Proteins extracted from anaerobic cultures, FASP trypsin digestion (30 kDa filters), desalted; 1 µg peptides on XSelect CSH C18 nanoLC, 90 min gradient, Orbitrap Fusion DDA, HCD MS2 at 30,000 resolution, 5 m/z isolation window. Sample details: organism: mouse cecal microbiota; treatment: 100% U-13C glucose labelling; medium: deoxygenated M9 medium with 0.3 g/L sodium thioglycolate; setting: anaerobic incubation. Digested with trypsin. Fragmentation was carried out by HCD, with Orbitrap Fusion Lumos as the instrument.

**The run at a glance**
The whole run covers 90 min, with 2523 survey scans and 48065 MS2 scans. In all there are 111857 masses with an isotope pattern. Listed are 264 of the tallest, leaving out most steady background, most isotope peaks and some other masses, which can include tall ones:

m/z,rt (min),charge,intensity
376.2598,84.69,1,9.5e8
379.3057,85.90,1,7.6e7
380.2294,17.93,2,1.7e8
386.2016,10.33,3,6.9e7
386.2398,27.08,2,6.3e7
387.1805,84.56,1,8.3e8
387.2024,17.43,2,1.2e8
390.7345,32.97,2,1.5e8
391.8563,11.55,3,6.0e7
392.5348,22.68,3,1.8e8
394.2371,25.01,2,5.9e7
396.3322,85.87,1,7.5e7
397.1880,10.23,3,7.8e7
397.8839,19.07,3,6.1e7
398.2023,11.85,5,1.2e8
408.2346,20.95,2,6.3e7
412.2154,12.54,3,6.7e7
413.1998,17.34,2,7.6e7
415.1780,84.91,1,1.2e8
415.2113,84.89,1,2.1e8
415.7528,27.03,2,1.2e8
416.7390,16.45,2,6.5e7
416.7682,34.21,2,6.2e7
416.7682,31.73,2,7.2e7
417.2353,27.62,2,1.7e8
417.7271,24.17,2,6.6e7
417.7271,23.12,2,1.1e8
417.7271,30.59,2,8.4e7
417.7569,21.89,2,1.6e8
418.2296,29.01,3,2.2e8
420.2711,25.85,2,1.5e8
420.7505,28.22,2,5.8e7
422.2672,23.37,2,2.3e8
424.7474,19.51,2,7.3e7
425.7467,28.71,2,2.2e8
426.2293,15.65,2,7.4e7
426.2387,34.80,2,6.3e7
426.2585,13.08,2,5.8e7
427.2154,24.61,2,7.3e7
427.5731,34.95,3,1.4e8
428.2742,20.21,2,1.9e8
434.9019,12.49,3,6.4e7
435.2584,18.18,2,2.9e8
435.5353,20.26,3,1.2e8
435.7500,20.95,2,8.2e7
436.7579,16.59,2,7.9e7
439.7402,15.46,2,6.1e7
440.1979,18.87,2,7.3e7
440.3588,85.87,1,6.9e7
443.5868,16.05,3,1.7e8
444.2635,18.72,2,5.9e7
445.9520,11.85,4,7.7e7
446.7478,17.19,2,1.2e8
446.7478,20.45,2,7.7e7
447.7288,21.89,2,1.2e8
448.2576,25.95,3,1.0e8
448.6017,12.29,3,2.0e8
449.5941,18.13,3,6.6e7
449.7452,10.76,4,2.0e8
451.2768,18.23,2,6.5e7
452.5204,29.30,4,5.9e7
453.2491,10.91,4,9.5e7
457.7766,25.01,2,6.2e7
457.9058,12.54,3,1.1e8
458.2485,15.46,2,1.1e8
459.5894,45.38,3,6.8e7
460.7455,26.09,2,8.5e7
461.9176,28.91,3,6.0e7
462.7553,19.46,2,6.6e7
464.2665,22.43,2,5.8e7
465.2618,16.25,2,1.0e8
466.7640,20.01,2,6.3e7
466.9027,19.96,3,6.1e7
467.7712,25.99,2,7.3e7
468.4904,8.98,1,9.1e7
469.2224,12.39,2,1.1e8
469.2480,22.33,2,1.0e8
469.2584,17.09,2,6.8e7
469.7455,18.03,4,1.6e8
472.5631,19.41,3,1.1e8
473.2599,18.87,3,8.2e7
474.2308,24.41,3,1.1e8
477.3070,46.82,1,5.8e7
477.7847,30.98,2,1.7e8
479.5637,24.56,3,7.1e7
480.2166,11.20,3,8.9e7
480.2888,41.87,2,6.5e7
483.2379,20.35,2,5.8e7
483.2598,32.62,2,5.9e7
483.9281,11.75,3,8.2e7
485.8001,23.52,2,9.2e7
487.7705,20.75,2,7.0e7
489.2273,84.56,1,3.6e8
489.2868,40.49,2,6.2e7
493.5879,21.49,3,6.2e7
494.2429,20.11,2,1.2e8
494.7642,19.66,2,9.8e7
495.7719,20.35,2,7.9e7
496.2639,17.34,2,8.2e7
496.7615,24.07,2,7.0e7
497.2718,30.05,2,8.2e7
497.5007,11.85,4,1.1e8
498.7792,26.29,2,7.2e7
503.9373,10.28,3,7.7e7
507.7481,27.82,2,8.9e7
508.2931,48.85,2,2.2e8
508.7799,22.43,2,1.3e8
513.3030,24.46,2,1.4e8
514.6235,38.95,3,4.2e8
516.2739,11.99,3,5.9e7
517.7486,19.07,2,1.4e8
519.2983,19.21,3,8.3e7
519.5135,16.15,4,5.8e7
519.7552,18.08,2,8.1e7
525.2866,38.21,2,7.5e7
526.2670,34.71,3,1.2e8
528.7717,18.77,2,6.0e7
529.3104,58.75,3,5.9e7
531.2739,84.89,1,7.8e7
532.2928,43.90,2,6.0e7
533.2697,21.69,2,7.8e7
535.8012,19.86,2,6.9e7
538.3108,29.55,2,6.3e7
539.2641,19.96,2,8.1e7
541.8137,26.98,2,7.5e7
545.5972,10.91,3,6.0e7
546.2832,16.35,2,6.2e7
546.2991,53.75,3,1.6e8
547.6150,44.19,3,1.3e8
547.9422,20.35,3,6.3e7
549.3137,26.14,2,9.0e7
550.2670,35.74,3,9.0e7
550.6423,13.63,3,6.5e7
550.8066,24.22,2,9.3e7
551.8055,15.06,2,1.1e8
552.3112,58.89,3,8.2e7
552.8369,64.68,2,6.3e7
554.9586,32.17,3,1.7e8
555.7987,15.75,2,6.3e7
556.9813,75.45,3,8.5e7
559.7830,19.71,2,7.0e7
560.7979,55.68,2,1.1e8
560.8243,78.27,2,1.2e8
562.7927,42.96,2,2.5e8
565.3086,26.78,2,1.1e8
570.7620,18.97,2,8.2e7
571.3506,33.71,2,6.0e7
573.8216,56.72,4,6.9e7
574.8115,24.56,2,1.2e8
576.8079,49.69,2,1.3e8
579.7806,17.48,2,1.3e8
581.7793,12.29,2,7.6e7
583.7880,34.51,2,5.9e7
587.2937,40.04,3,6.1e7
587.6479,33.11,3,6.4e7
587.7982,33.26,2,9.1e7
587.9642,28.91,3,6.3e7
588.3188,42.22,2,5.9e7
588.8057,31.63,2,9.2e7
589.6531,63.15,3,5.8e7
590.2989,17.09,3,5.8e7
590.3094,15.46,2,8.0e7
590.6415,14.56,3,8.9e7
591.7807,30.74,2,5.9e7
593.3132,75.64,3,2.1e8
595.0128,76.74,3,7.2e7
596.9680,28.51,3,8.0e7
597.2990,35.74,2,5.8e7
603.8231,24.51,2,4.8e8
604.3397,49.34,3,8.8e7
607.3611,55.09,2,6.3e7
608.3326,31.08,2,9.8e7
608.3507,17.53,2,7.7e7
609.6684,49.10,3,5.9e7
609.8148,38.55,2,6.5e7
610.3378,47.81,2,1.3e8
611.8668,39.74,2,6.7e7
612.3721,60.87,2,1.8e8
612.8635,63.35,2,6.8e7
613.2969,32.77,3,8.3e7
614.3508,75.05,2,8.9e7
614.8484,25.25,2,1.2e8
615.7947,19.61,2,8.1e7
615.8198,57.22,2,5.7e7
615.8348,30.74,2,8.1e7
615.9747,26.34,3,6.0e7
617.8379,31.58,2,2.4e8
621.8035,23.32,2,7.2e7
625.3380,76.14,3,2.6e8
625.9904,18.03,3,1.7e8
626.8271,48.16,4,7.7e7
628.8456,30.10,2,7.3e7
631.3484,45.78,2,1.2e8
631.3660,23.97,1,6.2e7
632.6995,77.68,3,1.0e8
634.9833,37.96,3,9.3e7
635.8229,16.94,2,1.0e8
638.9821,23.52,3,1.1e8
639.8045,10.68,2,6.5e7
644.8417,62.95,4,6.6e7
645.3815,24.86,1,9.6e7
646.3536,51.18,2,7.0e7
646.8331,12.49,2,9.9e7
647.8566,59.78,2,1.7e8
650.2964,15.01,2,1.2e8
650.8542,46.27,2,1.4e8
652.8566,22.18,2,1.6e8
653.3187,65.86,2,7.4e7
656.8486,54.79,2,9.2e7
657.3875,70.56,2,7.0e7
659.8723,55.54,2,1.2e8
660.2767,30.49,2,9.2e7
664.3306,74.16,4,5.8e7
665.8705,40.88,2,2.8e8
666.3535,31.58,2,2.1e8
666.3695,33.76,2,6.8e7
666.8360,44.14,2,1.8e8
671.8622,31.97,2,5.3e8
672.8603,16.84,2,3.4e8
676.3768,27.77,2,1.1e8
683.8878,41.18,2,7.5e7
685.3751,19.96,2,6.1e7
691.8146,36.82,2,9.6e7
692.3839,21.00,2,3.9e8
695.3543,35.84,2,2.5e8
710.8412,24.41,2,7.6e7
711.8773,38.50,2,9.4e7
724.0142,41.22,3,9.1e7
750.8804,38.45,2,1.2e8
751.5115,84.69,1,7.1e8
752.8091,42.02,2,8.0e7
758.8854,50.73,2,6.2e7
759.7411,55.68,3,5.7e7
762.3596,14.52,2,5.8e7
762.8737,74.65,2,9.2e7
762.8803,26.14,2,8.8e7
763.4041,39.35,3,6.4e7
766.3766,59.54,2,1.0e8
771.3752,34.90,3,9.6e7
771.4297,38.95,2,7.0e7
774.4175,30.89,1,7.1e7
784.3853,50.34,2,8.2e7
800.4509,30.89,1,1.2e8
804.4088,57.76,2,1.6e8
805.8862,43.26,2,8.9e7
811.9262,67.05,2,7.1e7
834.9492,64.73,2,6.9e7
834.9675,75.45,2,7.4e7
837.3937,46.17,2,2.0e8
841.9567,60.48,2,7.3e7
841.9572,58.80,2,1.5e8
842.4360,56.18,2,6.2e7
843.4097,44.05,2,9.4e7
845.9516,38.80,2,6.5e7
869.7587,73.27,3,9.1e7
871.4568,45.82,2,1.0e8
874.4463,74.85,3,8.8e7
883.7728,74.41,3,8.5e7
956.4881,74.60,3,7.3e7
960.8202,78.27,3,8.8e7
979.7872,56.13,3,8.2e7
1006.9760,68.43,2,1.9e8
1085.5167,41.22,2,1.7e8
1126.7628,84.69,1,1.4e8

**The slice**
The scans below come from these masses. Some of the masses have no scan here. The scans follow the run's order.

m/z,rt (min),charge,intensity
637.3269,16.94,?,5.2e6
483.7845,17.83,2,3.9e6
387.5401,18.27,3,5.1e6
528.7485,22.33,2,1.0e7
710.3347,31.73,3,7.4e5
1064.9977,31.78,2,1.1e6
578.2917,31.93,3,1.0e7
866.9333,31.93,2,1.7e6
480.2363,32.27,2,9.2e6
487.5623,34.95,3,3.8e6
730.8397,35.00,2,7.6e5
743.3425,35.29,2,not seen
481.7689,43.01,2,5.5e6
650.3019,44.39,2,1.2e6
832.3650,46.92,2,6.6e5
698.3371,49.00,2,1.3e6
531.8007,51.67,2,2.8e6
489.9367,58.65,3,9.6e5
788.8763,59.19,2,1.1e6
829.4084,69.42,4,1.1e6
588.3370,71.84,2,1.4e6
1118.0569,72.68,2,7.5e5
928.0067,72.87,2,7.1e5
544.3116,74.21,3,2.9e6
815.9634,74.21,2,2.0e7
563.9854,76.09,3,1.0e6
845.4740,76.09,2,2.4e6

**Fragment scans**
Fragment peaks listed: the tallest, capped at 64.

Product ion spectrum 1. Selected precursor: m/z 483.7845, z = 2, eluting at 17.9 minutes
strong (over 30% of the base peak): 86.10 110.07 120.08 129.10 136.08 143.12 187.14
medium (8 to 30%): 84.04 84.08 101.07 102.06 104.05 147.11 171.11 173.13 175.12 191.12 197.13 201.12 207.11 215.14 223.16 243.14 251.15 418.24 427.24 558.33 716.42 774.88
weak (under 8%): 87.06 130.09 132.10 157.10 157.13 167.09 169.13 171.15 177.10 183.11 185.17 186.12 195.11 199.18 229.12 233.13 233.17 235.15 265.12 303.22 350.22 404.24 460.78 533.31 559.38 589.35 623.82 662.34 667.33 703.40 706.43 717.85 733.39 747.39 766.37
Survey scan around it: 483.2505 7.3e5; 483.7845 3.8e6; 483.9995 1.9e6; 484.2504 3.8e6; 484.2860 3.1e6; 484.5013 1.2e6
Leading candidate: HLVKVEEI
Probability correct: 95%
Fragment matches: 84.04 imm(E-H2O) | 84.08 imm(K-NH3) | 86.10 imm(L/I) | 102.06 imm(E) | 110.07 imm(H) | 132.10 y(1) | 223.16 a(2) | 243.14 y(2)-H2O | 251.15 b(2) | 350.22 b(3) | 418.24 b(7)^2 | 559.38 b(5)-H2O | 706.43 b(6) | 716.42 y(6)

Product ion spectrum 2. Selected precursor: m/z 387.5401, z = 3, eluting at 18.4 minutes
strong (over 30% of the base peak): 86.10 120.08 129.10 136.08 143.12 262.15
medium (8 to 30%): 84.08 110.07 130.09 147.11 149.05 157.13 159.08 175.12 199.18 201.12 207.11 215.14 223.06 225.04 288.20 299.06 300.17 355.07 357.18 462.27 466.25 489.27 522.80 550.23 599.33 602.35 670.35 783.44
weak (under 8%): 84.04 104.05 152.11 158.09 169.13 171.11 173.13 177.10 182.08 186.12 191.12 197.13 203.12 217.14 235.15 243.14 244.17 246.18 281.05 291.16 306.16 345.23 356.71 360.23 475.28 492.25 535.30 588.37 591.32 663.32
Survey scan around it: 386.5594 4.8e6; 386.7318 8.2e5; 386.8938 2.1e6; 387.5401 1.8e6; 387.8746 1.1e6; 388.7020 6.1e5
Leading candidate: AYVDIHTSVR
Probability correct: 90%
Fragment matches: 86.10 imm(L/I) | 110.07 imm(H) | 136.08 imm(Y) | 158.09 y(1)-NH3 | 175.12 y(1) | 207.11 a(2) | 291.16 y(5)-H2O^2 | 300.17 y(5)^2 | 356.71 y(6)^2 | 462.27 y(4) | 599.33 y(5)

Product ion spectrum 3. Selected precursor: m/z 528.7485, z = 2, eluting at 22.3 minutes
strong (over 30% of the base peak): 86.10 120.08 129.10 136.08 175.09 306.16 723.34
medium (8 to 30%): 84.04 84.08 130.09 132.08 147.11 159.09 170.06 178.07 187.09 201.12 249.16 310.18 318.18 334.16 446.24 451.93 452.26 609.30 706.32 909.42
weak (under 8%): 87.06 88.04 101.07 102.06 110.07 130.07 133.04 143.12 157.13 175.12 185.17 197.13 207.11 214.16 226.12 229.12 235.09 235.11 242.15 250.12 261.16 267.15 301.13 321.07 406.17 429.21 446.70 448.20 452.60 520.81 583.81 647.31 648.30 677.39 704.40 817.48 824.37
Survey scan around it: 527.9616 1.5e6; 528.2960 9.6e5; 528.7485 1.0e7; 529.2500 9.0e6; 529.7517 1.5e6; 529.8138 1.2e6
Leading candidate: FWNYQGNK
Probability correct: 99%
Fragment matches: 84.04 imm(Q-NH3) | 84.08 imm(K-NH3) | 87.06 imm(N) | 101.07 imm(Q) | 120.08 imm(F) | 129.10 y(1)-H2O | 130.09 y(1)-NH3 | 136.08 imm(Y) | 147.11 y(1) | 159.09 imm(W) | 261.16 y(2) | 301.13 internal WN | 306.16 a(2) | 318.18 y(3) | 334.16 b(2) | 406.17 internal NYQ | 429.21 y(4)-NH3 | 446.24 y(4) | 446.70 y(7)-NH3^2 | 448.20 b(3) | 609.30 y(5) | 706.32 y(6)-NH3 | 723.34 y(6) | 909.42 y(7)

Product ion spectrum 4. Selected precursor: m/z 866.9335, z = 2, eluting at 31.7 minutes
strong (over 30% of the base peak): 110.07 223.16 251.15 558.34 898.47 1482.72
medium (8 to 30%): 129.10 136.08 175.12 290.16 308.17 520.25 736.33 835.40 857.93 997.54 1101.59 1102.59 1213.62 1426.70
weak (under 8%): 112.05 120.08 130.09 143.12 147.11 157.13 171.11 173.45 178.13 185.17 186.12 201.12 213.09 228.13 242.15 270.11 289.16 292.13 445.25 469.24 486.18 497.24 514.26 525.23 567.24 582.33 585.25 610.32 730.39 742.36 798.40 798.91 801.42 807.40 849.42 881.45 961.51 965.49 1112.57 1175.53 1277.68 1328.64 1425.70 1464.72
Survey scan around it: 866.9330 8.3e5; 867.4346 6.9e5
Leading candidate: HIGPDTDVPAGDIGVGGR
Probability correct: 99%
Fragment matches: 110.07 imm(H) | 143.12 internal IG-CO | 171.11 internal IG | 175.12 y(1) | 213.09 internal PD | 223.16 a(2) | 251.15 b(2) | 270.11 internal GPD | 289.16 y(3) | 290.16 b(3)-H2O | 308.17 b(3) | 445.25 y(5) | 520.25 b(5) | 558.34 y(6) | 730.39 y(8) | 736.33 b(7) | 742.36 b(16)-H2O^2 | 798.40 y(17)^2 | 798.91 y(17)^2 iso1 | 801.42 y(9) | 807.40 a(8) | 835.40 b(8) | 857.93 precursor-H2O^2 | 881.45 y(10)-NH3 | 898.47 y(10) | 997.54 y(11) | 1112.57 y(12) | 1175.53 b(12) | 1213.62 y(13) | 1328.64 y(14) | 1425.70 y(15) | 1426.70 b(15)-H2O | 1464.72 y(16)-H2O | 1482.72 y(16)

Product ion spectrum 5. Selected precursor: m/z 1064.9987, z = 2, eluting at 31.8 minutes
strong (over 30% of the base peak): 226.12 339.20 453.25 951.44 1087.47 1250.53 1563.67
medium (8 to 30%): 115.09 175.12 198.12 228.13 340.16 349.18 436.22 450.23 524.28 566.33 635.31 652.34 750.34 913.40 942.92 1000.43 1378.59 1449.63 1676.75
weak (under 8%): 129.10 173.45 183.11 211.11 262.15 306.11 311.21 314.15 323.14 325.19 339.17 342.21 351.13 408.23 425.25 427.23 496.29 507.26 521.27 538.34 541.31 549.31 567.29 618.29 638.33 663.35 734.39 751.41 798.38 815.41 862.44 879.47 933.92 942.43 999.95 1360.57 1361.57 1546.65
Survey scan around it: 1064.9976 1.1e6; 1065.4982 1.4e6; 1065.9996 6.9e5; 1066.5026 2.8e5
Leading candidate: INPQINAQYSSYDNATSSR
Probability correct: 99%
Fragment matches: 175.12 y(1) | 198.12 internal PQ-CO | 211.11 b(2)-NH3 | 226.12 internal PQ | 228.13 b(2) | 262.15 y(2) | 314.15 internal NAQ | 325.19 b(3) | 339.20 internal PQI | 340.16 internal NPQ | 349.18 y(3) | 425.25 a(4) | 427.23 internal QINA | 436.22 b(4)-NH3 | 450.23 y(4) | 453.25 b(4) | 521.27 y(5) | 524.28 internal PQINA | 538.34 a(5) | 549.31 b(5)-NH3 | 566.33 b(5) | 618.29 y(6)-NH3 | 635.31 y(6) | 652.34 internal PQINAQ | 663.35 b(6)-NH3 | 734.39 b(7)-NH3 | 750.34 y(7) | 751.41 b(7) | 862.44 b(8)-NH3 | 879.47 b(8) | 913.40 y(8) | 942.43 y(17)-H2O^2 | 942.92 y(17)-NH3^2 | 951.44 y(17)^2 | 999.95 y(18)-NH3^2 | 1000.43 y(9) | 1087.47 y(10) | 1250.53 y(11) | 1360.57 y(12)-H2O | 1361.57 y(12)-NH3 | 1378.59 y(12) | 1449.63 y(13) | 1546.65 y(14)-NH3 | 1563.67 y(14) | 1676.75 y(15)

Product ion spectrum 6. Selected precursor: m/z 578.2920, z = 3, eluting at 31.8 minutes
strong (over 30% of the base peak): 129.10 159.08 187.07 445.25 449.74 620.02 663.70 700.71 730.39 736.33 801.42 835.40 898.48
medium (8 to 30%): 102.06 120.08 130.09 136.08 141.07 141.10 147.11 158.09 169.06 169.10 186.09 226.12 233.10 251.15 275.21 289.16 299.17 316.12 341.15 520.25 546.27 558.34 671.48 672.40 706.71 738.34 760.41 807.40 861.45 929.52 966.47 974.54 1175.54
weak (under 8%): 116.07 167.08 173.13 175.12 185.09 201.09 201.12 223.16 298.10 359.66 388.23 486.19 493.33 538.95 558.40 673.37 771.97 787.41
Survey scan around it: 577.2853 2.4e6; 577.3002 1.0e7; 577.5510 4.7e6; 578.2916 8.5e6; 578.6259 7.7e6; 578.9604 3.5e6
The same neutral mass as scan 4, at another charge and at about the same time. Shared peaks include scan 4's b(12), y(1), y(3), y(5), y(6), y(8), y(9) and y(10).
Leading candidate: HIGPDTDVPAGDIGVGGR
Probability correct: 99%
Fragment matches: 141.10 internal PA-CO | 158.09 y(1)-NH3 | 169.10 internal PA | 175.12 y(1) | 223.16 a(2) | 226.12 internal PAG | 251.15 b(2) | 289.16 y(3) | 341.15 internal PAGD | 359.66 b(7)-H2O^2 | 388.23 y(4) | 445.25 y(5) | 449.74 y(10)^2 | 520.25 b(5) | 558.34 y(6) | 673.37 y(7) | 730.39 y(8) | 736.33 b(7) | 801.42 y(9) | 807.40 a(8) | 835.40 b(8) | 898.48 y(10) | 1175.54 b(12)

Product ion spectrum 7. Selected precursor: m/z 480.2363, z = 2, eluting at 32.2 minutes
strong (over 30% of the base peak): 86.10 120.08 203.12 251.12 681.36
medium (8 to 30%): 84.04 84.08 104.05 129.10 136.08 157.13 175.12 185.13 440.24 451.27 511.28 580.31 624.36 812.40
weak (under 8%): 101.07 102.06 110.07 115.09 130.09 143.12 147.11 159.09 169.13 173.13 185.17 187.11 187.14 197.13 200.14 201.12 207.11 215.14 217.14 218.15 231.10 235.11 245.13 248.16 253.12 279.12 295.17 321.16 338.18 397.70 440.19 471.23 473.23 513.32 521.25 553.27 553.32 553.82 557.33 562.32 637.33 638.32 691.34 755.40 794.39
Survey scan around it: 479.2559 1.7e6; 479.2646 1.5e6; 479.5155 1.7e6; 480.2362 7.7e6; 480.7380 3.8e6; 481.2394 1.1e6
Leading candidate: FMTELYR
Probability correct: 99%
Fragment matches: 84.04 imm(E-H2O) | 86.10 imm(L/I) | 102.06 imm(E) | 104.05 imm(M) | 120.08 imm(F) | 136.08 imm(Y) | 175.12 y(1) | 231.10 internal TE | 251.12 a(2) | 279.12 b(2) | 321.16 y(2)-NH3 | 338.18 y(2) | 397.70 y(6)-H2O^2 | 451.27 y(3) | 471.23 precursor-H2O^2 | 580.31 y(4) | 681.36 y(5) | 794.39 y(6)-H2O | 812.40 y(6)

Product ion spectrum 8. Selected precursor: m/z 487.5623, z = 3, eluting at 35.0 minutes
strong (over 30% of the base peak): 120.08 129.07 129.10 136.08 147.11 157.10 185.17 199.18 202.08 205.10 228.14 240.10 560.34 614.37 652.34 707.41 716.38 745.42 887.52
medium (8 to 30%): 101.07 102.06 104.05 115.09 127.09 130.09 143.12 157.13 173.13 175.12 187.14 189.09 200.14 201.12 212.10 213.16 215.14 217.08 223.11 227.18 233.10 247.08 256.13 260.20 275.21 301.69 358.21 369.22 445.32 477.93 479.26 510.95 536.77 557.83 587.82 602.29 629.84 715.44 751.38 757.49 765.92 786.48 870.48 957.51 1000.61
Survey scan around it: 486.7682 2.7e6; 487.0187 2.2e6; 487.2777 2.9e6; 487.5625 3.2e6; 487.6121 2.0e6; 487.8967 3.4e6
Leading candidate: EQMDSYFDGLKK
Probability correct: 99%
Fragment matches: 101.07 imm(Q) | 102.06 a(1) | 104.05 imm(M) | 120.08 imm(F) | 129.10 y(1)-H2O | 130.09 y(1)-NH3 | 136.08 imm(Y) | 147.11 y(1) | 240.10 b(2)-H2O | 275.21 y(2) | 445.32 y(4) | 479.26 y(8)^2 | 536.77 y(9)^2 | 560.34 y(5) | 602.29 y(10)^2 | 707.41 y(6) | 870.48 y(7) | 957.51 y(8)

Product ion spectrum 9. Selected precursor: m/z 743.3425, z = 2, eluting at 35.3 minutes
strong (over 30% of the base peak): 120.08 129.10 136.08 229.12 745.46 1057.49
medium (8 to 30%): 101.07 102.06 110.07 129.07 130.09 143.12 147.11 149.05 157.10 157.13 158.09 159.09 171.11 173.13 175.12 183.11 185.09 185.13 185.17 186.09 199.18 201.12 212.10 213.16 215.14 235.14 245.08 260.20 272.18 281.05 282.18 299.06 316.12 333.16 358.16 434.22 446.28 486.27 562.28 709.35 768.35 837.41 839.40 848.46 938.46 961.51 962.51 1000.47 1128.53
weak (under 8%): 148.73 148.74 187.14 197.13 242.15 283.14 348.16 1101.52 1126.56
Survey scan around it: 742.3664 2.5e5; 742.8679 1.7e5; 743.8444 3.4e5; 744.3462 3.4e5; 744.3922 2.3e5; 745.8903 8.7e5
Leading candidate: LDEAGYQFQQMR
Probability correct: 99%
Fragment matches: 101.07 imm(Q) | 102.06 imm(E) | 120.08 imm(F) | 136.08 imm(Y) | 158.09 y(1)-NH3 | 175.12 y(1) | 201.12 a(2) | 229.12 b(2) | 316.12 internal DEA | 358.16 b(3) | 434.22 y(3) | 562.28 y(4) | 709.35 y(5) | 837.41 y(6) | 1000.47 y(7) | 1057.49 y(8) | 1128.53 y(9)

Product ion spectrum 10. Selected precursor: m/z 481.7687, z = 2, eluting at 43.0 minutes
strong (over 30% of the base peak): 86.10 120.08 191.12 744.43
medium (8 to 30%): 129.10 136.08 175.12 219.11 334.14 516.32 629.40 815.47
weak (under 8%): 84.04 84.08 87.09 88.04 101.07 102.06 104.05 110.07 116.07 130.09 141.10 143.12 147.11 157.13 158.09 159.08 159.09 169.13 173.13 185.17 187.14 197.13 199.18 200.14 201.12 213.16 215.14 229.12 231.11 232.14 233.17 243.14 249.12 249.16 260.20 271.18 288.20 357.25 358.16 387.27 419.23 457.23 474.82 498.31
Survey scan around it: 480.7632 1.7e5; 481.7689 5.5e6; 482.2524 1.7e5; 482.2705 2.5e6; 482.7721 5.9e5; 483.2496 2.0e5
Leading candidate: FADIEVLR
Probability correct: 99%
Fragment matches: 84.04 imm(E-H2O) | 86.10 imm(L/I) | 88.04 imm(D) | 102.06 imm(E) | 120.08 imm(F) | 158.09 y(1)-NH3 | 175.12 y(1) | 185.17 internal VL-CO | 191.12 a(2) | 201.12 internal DI-CO | 213.16 internal VL | 215.14 internal IE-CO | 219.11 b(2) | 229.12 internal DI | 243.14 internal IE | 271.18 y(2)-NH3 | 288.20 y(2) | 334.14 b(3) | 358.16 internal DIE | 387.27 y(3) | 457.23 internal DIEV | 498.31 y(4)-H2O | 516.32 y(4) | 629.40 y(5) | 744.43 y(6) | 815.47 y(7)

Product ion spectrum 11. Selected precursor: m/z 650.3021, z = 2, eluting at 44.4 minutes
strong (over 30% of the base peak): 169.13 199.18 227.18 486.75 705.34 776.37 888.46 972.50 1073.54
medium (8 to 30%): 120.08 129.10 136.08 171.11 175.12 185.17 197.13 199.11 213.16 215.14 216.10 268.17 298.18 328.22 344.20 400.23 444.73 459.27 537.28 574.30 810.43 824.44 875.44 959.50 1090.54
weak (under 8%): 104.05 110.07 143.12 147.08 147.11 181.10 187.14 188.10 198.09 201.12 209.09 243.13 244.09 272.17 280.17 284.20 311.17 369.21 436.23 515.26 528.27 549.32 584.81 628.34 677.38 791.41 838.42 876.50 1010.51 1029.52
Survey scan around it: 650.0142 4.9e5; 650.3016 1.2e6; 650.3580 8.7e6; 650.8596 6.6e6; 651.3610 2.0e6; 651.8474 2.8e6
Leading candidate: SSDGEFQINFR
Probability correct: 90%
Fragment matches: 120.08 imm(F) | 147.08 a(2) | 175.12 y(1) | 436.23 y(3) | 549.32 y(4) | 677.38 y(5) | 824.44 y(6) | 1010.51 y(8)

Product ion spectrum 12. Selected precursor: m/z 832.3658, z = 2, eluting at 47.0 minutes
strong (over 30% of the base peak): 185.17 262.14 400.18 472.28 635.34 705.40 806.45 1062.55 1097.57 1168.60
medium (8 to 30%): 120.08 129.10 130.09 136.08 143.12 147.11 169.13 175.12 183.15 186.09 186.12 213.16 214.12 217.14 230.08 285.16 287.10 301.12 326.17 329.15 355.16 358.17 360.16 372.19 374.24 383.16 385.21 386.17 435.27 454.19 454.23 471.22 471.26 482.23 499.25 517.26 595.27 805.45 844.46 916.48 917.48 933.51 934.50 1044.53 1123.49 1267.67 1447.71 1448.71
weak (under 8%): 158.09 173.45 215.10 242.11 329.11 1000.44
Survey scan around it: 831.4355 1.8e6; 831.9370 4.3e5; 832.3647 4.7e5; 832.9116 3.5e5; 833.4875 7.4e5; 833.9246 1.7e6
Leading candidate: NVGETYFDDEVYGR
Probability correct: 90%
Fragment matches: 120.08 imm(F) | 136.08 imm(Y) | 158.09 y(1)-NH3 | 175.12 y(1) | 186.12 a(2) | 214.12 b(2) | 372.19 a(4) | 383.16 b(4)-NH3 | 400.18 b(4) | 1000.44 y(8)

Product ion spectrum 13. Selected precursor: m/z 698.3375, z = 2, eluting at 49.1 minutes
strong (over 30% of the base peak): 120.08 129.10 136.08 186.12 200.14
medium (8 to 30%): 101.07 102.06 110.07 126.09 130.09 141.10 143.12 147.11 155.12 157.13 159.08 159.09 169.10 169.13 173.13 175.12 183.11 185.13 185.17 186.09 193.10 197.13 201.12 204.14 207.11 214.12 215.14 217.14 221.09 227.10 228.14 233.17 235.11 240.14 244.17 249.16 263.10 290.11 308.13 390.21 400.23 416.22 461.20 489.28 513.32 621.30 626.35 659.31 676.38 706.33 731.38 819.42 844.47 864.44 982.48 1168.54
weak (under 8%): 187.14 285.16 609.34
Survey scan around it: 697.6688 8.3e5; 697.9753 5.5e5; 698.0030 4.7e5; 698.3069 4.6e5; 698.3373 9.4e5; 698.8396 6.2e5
Leading candidate: NLGEYINC(cam)VTGR
Probability correct: 99%
Fragment matches: 102.06 imm(E) | 136.08 imm(Y) | 175.12 y(1) | 200.14 a(2) | 228.14 b(2) | 285.16 b(3) | 706.33 y(6) | 819.42 y(7) | 982.48 y(8) | 1168.54 y(10)

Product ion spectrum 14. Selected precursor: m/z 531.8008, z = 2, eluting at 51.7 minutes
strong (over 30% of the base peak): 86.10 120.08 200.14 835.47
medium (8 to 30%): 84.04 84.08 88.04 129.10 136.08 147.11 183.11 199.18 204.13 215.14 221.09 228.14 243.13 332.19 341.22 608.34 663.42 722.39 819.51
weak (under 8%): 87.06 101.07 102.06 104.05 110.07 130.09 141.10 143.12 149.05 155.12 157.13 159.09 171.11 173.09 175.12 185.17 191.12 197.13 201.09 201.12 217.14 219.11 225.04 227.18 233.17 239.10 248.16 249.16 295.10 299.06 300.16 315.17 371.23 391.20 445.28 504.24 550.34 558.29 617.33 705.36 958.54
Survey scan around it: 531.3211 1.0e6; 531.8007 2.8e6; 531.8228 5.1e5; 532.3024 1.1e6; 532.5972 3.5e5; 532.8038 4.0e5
Leading candidate: NLLNYLQGK
Probability correct: 99%
Fragment matches: 84.04 imm(Q-NH3) | 84.08 imm(K-NH3) | 86.10 imm(L/I) | 87.06 a(1) | 101.07 imm(Q) | 129.10 y(1)-H2O | 130.09 y(1)-NH3 | 136.08 imm(Y) | 147.11 y(1) | 199.18 internal LL-CO | 200.14 a(2) | 204.13 y(2) | 227.18 internal LL | 228.14 b(2) | 315.17 y(3)-NH3 | 332.19 y(3) | 341.22 b(3) | 391.20 internal LNY | 445.28 y(4) | 608.34 y(5) | 705.36 y(6)-NH3 | 722.39 y(6) | 835.47 y(7)
Probable second peptide in the scan: LEGVLYVIR (2+), giving 175.12 y(1) | 243.13 b(2) | 300.16 b(3) | 550.34 y(4) | 663.42 y(5) | 819.51 y(7)

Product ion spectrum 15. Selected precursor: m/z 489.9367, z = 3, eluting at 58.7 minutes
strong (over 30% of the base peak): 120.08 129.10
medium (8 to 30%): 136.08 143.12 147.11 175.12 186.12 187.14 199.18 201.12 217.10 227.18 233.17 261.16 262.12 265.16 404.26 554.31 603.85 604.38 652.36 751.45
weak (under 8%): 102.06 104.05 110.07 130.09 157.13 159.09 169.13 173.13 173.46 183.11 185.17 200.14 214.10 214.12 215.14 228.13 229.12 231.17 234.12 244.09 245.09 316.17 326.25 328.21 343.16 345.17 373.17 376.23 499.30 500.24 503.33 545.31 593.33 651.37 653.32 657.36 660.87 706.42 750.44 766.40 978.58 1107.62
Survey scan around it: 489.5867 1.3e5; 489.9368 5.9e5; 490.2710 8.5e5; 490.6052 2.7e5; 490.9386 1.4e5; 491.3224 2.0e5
Leading candidate: FNVENLFTVTKR
Probability correct: 99%
Fragment matches: 102.06 imm(E) | 120.08 imm(F) | 173.13 internal TV-CO | 175.12 y(1) | 183.11 internal TV-H2O | 186.12 internal NV-CO | 200.14 internal NL-CO | 201.12 internal TV | 214.12 internal NV | 228.13 internal NL | 229.12 internal VE | 233.17 internal LF-CO | 234.12 a(2) | 244.09 internal EN | 245.09 b(2)-NH3 | 261.16 internal LF | 262.12 b(2) | 343.16 internal NVE | 376.23 y(6)^2 | 404.26 y(3) | 503.33 y(4) | 545.31 y(9)-H2O^2 | 554.31 y(9)^2 | 603.85 y(10)^2 | 604.38 y(5) | 652.36 y(11)-NH3^2 | 660.87 y(11)^2 | 751.45 y(6) | 978.58 y(8) | 1107.62 y(9)

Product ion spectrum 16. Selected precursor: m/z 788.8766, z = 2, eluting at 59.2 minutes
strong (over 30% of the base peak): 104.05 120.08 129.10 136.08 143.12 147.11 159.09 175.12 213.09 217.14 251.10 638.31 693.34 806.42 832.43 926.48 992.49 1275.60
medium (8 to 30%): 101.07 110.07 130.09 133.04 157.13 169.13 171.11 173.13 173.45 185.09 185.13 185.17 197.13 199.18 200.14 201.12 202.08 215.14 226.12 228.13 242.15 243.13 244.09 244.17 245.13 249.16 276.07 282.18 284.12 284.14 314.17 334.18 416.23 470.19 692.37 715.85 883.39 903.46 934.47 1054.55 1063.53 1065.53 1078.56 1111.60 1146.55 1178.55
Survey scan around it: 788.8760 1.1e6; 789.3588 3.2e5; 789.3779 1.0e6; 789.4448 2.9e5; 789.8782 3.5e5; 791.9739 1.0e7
Leading candidate: FPWNEAPDVMTAAK
Probability correct: 90%
Fragment matches: 104.05 imm(M) | 120.08 imm(F) | 129.10 y(1)-H2O | 130.09 y(1)-NH3 | 147.11 y(1) | 159.09 imm(W) | 200.14 y(2)-H2O | 201.12 y(2)-NH3 | 217.14 a(2) | 245.13 b(2) | 284.12 internal APD | 832.43 y(8) | 903.46 y(9) | 1146.55 y(11)

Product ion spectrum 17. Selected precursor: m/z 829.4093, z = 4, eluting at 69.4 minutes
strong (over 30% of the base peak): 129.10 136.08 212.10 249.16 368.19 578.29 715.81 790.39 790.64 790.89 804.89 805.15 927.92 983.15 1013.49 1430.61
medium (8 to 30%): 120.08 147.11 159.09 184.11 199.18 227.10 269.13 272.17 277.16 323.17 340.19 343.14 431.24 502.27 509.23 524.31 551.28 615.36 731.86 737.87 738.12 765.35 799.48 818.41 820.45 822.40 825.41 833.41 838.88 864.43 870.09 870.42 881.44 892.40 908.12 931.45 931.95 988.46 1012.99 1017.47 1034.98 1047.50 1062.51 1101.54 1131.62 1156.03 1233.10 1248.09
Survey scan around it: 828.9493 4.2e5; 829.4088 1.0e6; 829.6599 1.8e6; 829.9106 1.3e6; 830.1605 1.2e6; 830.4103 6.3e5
Leading candidate: VGPNPEIIAIYDDKIFVPNSDGMNHPNYGK
Probability correct: 90%
Fragment matches: 120.08 imm(F) | 129.10 a(2) | 136.08 imm(Y) | 147.11 y(1) | 269.13 internal GPN | 340.19 internal PEI | 368.19 b(4) | 509.23 y(9)^2 | 524.31 internal PEIIA | 551.28 internal PNPEI | 578.29 y(5) | 715.81 y(13)^2 | 765.35 y(14)^2 | 790.39 y(28)^4 | 790.64 y(28)^4 iso1 | 790.89 y(28)^4 iso2 | 838.88 y(15)^2 | 870.09 y(23)^3 | 870.42 y(23)^3 iso1 | 983.15 y(26)^3 | 1156.03 y(20)^2 | 1248.09 y(22)^2 | 1430.61 y(13)
Probable second peptide in the scan: GTGIADTELALLAGAQR (2+), giving 431.24 y(4) | 502.27 y(5) | 615.36 y(6) | 799.48 y(8)

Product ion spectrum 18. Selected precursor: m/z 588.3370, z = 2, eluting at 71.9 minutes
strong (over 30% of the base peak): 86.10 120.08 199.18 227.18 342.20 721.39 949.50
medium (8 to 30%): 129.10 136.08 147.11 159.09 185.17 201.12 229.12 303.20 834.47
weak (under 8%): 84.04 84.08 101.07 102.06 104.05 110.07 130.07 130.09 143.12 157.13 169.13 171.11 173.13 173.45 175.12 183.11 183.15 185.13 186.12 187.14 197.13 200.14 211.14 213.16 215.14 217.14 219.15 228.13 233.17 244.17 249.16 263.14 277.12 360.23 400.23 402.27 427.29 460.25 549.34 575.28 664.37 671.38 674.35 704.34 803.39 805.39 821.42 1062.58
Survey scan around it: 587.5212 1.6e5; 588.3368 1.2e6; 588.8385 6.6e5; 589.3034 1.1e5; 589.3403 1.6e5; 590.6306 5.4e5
Leading candidate: LLDIGDFVGVK
Probability correct: 99%
Fragment matches: 84.08 imm(K-NH3) | 86.10 imm(L/I) | 120.08 imm(F) | 129.10 y(1)-H2O | 130.09 y(1)-NH3 | 143.12 internal IG-CO | 147.11 y(1) | 171.11 internal IG | 199.18 a(2) | 201.12 internal LD-CO | 227.18 b(2) | 229.12 internal LD | 303.20 y(3) | 342.20 b(3) | 402.27 y(4) | 549.34 y(5) | 664.37 y(6) | 721.39 y(7) | 834.47 y(8) | 949.50 y(9) | 1062.58 y(10)

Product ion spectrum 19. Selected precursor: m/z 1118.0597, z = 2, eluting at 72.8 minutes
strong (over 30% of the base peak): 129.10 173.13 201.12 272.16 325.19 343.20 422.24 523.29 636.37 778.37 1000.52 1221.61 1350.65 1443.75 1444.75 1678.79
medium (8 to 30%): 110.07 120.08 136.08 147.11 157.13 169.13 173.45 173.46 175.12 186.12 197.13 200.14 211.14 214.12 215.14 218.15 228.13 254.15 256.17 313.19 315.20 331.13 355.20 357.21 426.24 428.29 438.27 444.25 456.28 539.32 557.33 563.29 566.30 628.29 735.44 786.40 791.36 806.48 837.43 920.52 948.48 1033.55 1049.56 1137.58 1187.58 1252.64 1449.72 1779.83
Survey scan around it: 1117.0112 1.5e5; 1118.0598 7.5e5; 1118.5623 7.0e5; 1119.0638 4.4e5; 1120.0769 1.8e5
Leading candidate: SLAALTGGDVEGDENAVITGFAK
Probability correct: 99%
Fragment matches: 120.08 imm(F) | 129.10 y(1)-H2O | 147.11 y(1) | 173.13 a(2) | 197.13 internal LT-H2O | 200.14 y(2)-H2O | 201.12 b(2) | 215.14 internal LT | 218.15 y(2) | 254.15 b(3)-H2O | 256.17 internal LAA | 272.16 b(3) | 315.20 a(4) | 325.19 b(4)-H2O | 331.13 internal TGGD | 343.20 b(4) | 357.21 internal AALT | 422.24 y(4) | 428.29 a(5) | 438.27 b(5)-H2O | 456.28 b(5) | 523.29 y(5) | 539.32 b(6)-H2O | 557.33 b(6) | 636.37 y(6) | 735.44 y(7) | 786.40 b(9) | 806.48 y(8) | 920.52 y(9) | 1049.56 y(10) | 1221.61 y(12) | 1350.65 y(13) | 1449.72 y(14) | 1678.79 y(17) | 1779.83 y(18)

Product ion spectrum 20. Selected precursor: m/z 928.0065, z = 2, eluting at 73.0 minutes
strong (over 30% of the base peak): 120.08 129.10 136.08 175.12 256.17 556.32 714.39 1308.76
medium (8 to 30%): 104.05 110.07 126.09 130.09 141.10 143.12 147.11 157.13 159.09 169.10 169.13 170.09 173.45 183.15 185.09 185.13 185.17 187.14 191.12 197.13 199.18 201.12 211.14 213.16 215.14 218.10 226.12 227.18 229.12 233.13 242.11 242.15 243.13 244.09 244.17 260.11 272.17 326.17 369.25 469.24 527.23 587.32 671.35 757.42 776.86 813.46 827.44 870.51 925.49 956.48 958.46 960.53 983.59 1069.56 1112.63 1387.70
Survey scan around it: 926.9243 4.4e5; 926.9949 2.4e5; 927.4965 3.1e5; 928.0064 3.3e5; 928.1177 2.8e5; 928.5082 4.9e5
Leading candidate: LAAIVGFNLPDVDAQVGR
Probability correct: 90%
Fragment matches: 120.08 imm(F) | 157.13 a(2) | 175.12 y(1) | 185.13 b(2) | 256.17 b(3) | 369.25 b(4) | 827.44 y(16)-NH3^2 | 956.48 y(9) | 1069.56 y(10) | 1387.70 y(13)

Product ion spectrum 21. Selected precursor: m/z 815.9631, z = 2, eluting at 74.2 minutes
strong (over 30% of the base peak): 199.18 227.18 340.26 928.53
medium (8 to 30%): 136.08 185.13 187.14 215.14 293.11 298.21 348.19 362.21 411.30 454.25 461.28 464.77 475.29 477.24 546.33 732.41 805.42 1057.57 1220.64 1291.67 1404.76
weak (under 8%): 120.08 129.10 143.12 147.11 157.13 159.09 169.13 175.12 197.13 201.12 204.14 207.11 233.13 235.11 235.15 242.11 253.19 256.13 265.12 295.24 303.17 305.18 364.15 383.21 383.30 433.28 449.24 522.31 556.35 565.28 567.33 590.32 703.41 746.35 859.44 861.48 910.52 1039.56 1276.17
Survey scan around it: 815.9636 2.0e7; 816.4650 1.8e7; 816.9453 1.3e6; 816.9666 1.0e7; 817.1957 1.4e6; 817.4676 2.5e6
Leading candidate: IILAYEPVWAIGTGK
Probability correct: 90%
Alternatives: LILAYEPVWAIGTGK, probability 10%
Mass alone cannot separate the I and L versions.
Fragment matches (top candidate): 129.10 y(1)-H2O | 136.08 imm(Y) | 147.11 y(1) | 157.13 internal LA-CO | 159.09 imm(W) | 169.13 internal PV-CO | 185.13 internal LA | 197.13 internal PV | 199.18 a(2) | 204.14 y(2) | 207.11 internal AY-CO | 227.18 b(2) | 235.11 internal AY | 265.12 internal YE-CO | 293.11 internal YE | 298.21 internal ILA | 305.18 y(3) | 340.26 b(3) | 348.19 internal LAY | 362.21 y(4) | 364.15 internal AYE | 383.21 internal PVW | 383.30 a(4) | 411.30 b(4) | 454.25 internal PVWA | 461.28 internal ILAY | 464.77 y(9)^2 | 475.29 y(5) | 477.24 internal LAYE | 546.33 y(6) | 556.35 b(5)-H2O | 567.33 internal PVWAI | 703.41 b(6) | 732.41 y(7) | 910.52 y(9)-H2O | 928.53 y(9) | 1039.56 y(10)-H2O | 1057.57 y(10) | 1220.64 y(11) | 1291.67 y(12) | 1404.76 y(13)

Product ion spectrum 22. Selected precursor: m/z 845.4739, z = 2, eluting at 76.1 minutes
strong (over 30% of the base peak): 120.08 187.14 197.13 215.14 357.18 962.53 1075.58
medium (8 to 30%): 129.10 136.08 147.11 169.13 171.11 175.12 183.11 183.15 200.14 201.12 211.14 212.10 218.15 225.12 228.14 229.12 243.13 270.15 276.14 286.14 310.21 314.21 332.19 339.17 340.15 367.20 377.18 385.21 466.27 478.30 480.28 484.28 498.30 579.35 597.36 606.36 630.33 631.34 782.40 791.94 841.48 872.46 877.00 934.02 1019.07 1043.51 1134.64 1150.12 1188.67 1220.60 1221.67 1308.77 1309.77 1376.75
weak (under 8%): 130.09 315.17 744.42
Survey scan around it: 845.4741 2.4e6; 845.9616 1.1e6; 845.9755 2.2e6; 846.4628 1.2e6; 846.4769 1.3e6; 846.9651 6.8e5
Leading candidate: TLVSTLPAYLNALEGK
Probability correct: 90%
Fragment matches: 129.10 y(1)-H2O | 130.09 y(1)-NH3 | 136.08 imm(Y) | 147.11 y(1) | 187.14 a(2) | 197.13 b(2)-H2O | 215.14 b(2) | 314.21 b(3) | 315.17 y(3)-H2O | 484.28 b(5)-H2O | 597.36 b(6)-H2O | 630.33 internal PAYLNA | 631.34 y(6) | 744.42 y(7) | 1075.58 y(10) | 1188.67 y(11) | 1376.75 y(13)

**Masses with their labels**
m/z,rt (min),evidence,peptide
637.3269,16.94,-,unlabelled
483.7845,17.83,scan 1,HLVKVEEI
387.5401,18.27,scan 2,AYVDIHTSVR
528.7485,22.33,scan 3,FWNYQGNK
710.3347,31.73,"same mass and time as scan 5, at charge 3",INPQINAQYSSYDNATSSR
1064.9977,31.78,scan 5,INPQINAQYSSYDNATSSR
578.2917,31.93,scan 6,HIGPDTDVPAGDIGVGGR
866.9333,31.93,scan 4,HIGPDTDVPAGDIGVGGR
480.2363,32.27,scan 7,FMTELYR
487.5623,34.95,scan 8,EQMDSYFDGLKK
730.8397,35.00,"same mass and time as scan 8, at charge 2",EQMDSYFDGLKK
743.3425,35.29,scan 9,LDEAGYQFQQMR
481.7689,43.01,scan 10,FADIEVLR
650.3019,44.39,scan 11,SSDGEFQINFR
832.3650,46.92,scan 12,NVGETYFDDEVYGR
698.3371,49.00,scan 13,NLGEYINC(cam)VTGR
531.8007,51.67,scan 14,NLLNYLQGK
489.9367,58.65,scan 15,FNVENLFTVTKR
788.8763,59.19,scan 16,FPWNEAPDVMTAAK
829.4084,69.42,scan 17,VGPNPEIIAIYDDKIFVPNSDGMNHPNYGK
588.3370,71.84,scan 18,LLDIGDFVGVK
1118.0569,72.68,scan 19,SLAALTGGDVEGDENAVITGFAK
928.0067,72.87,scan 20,LAAIVGFNLPDVDAQVGR
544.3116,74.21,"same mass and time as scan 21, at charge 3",IILAYEPVWAIGTGK
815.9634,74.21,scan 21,IILAYEPVWAIGTGK
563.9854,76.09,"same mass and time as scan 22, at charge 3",TLVSTLPAYLNALEGK
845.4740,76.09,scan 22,TLVSTLPAYLNALEGK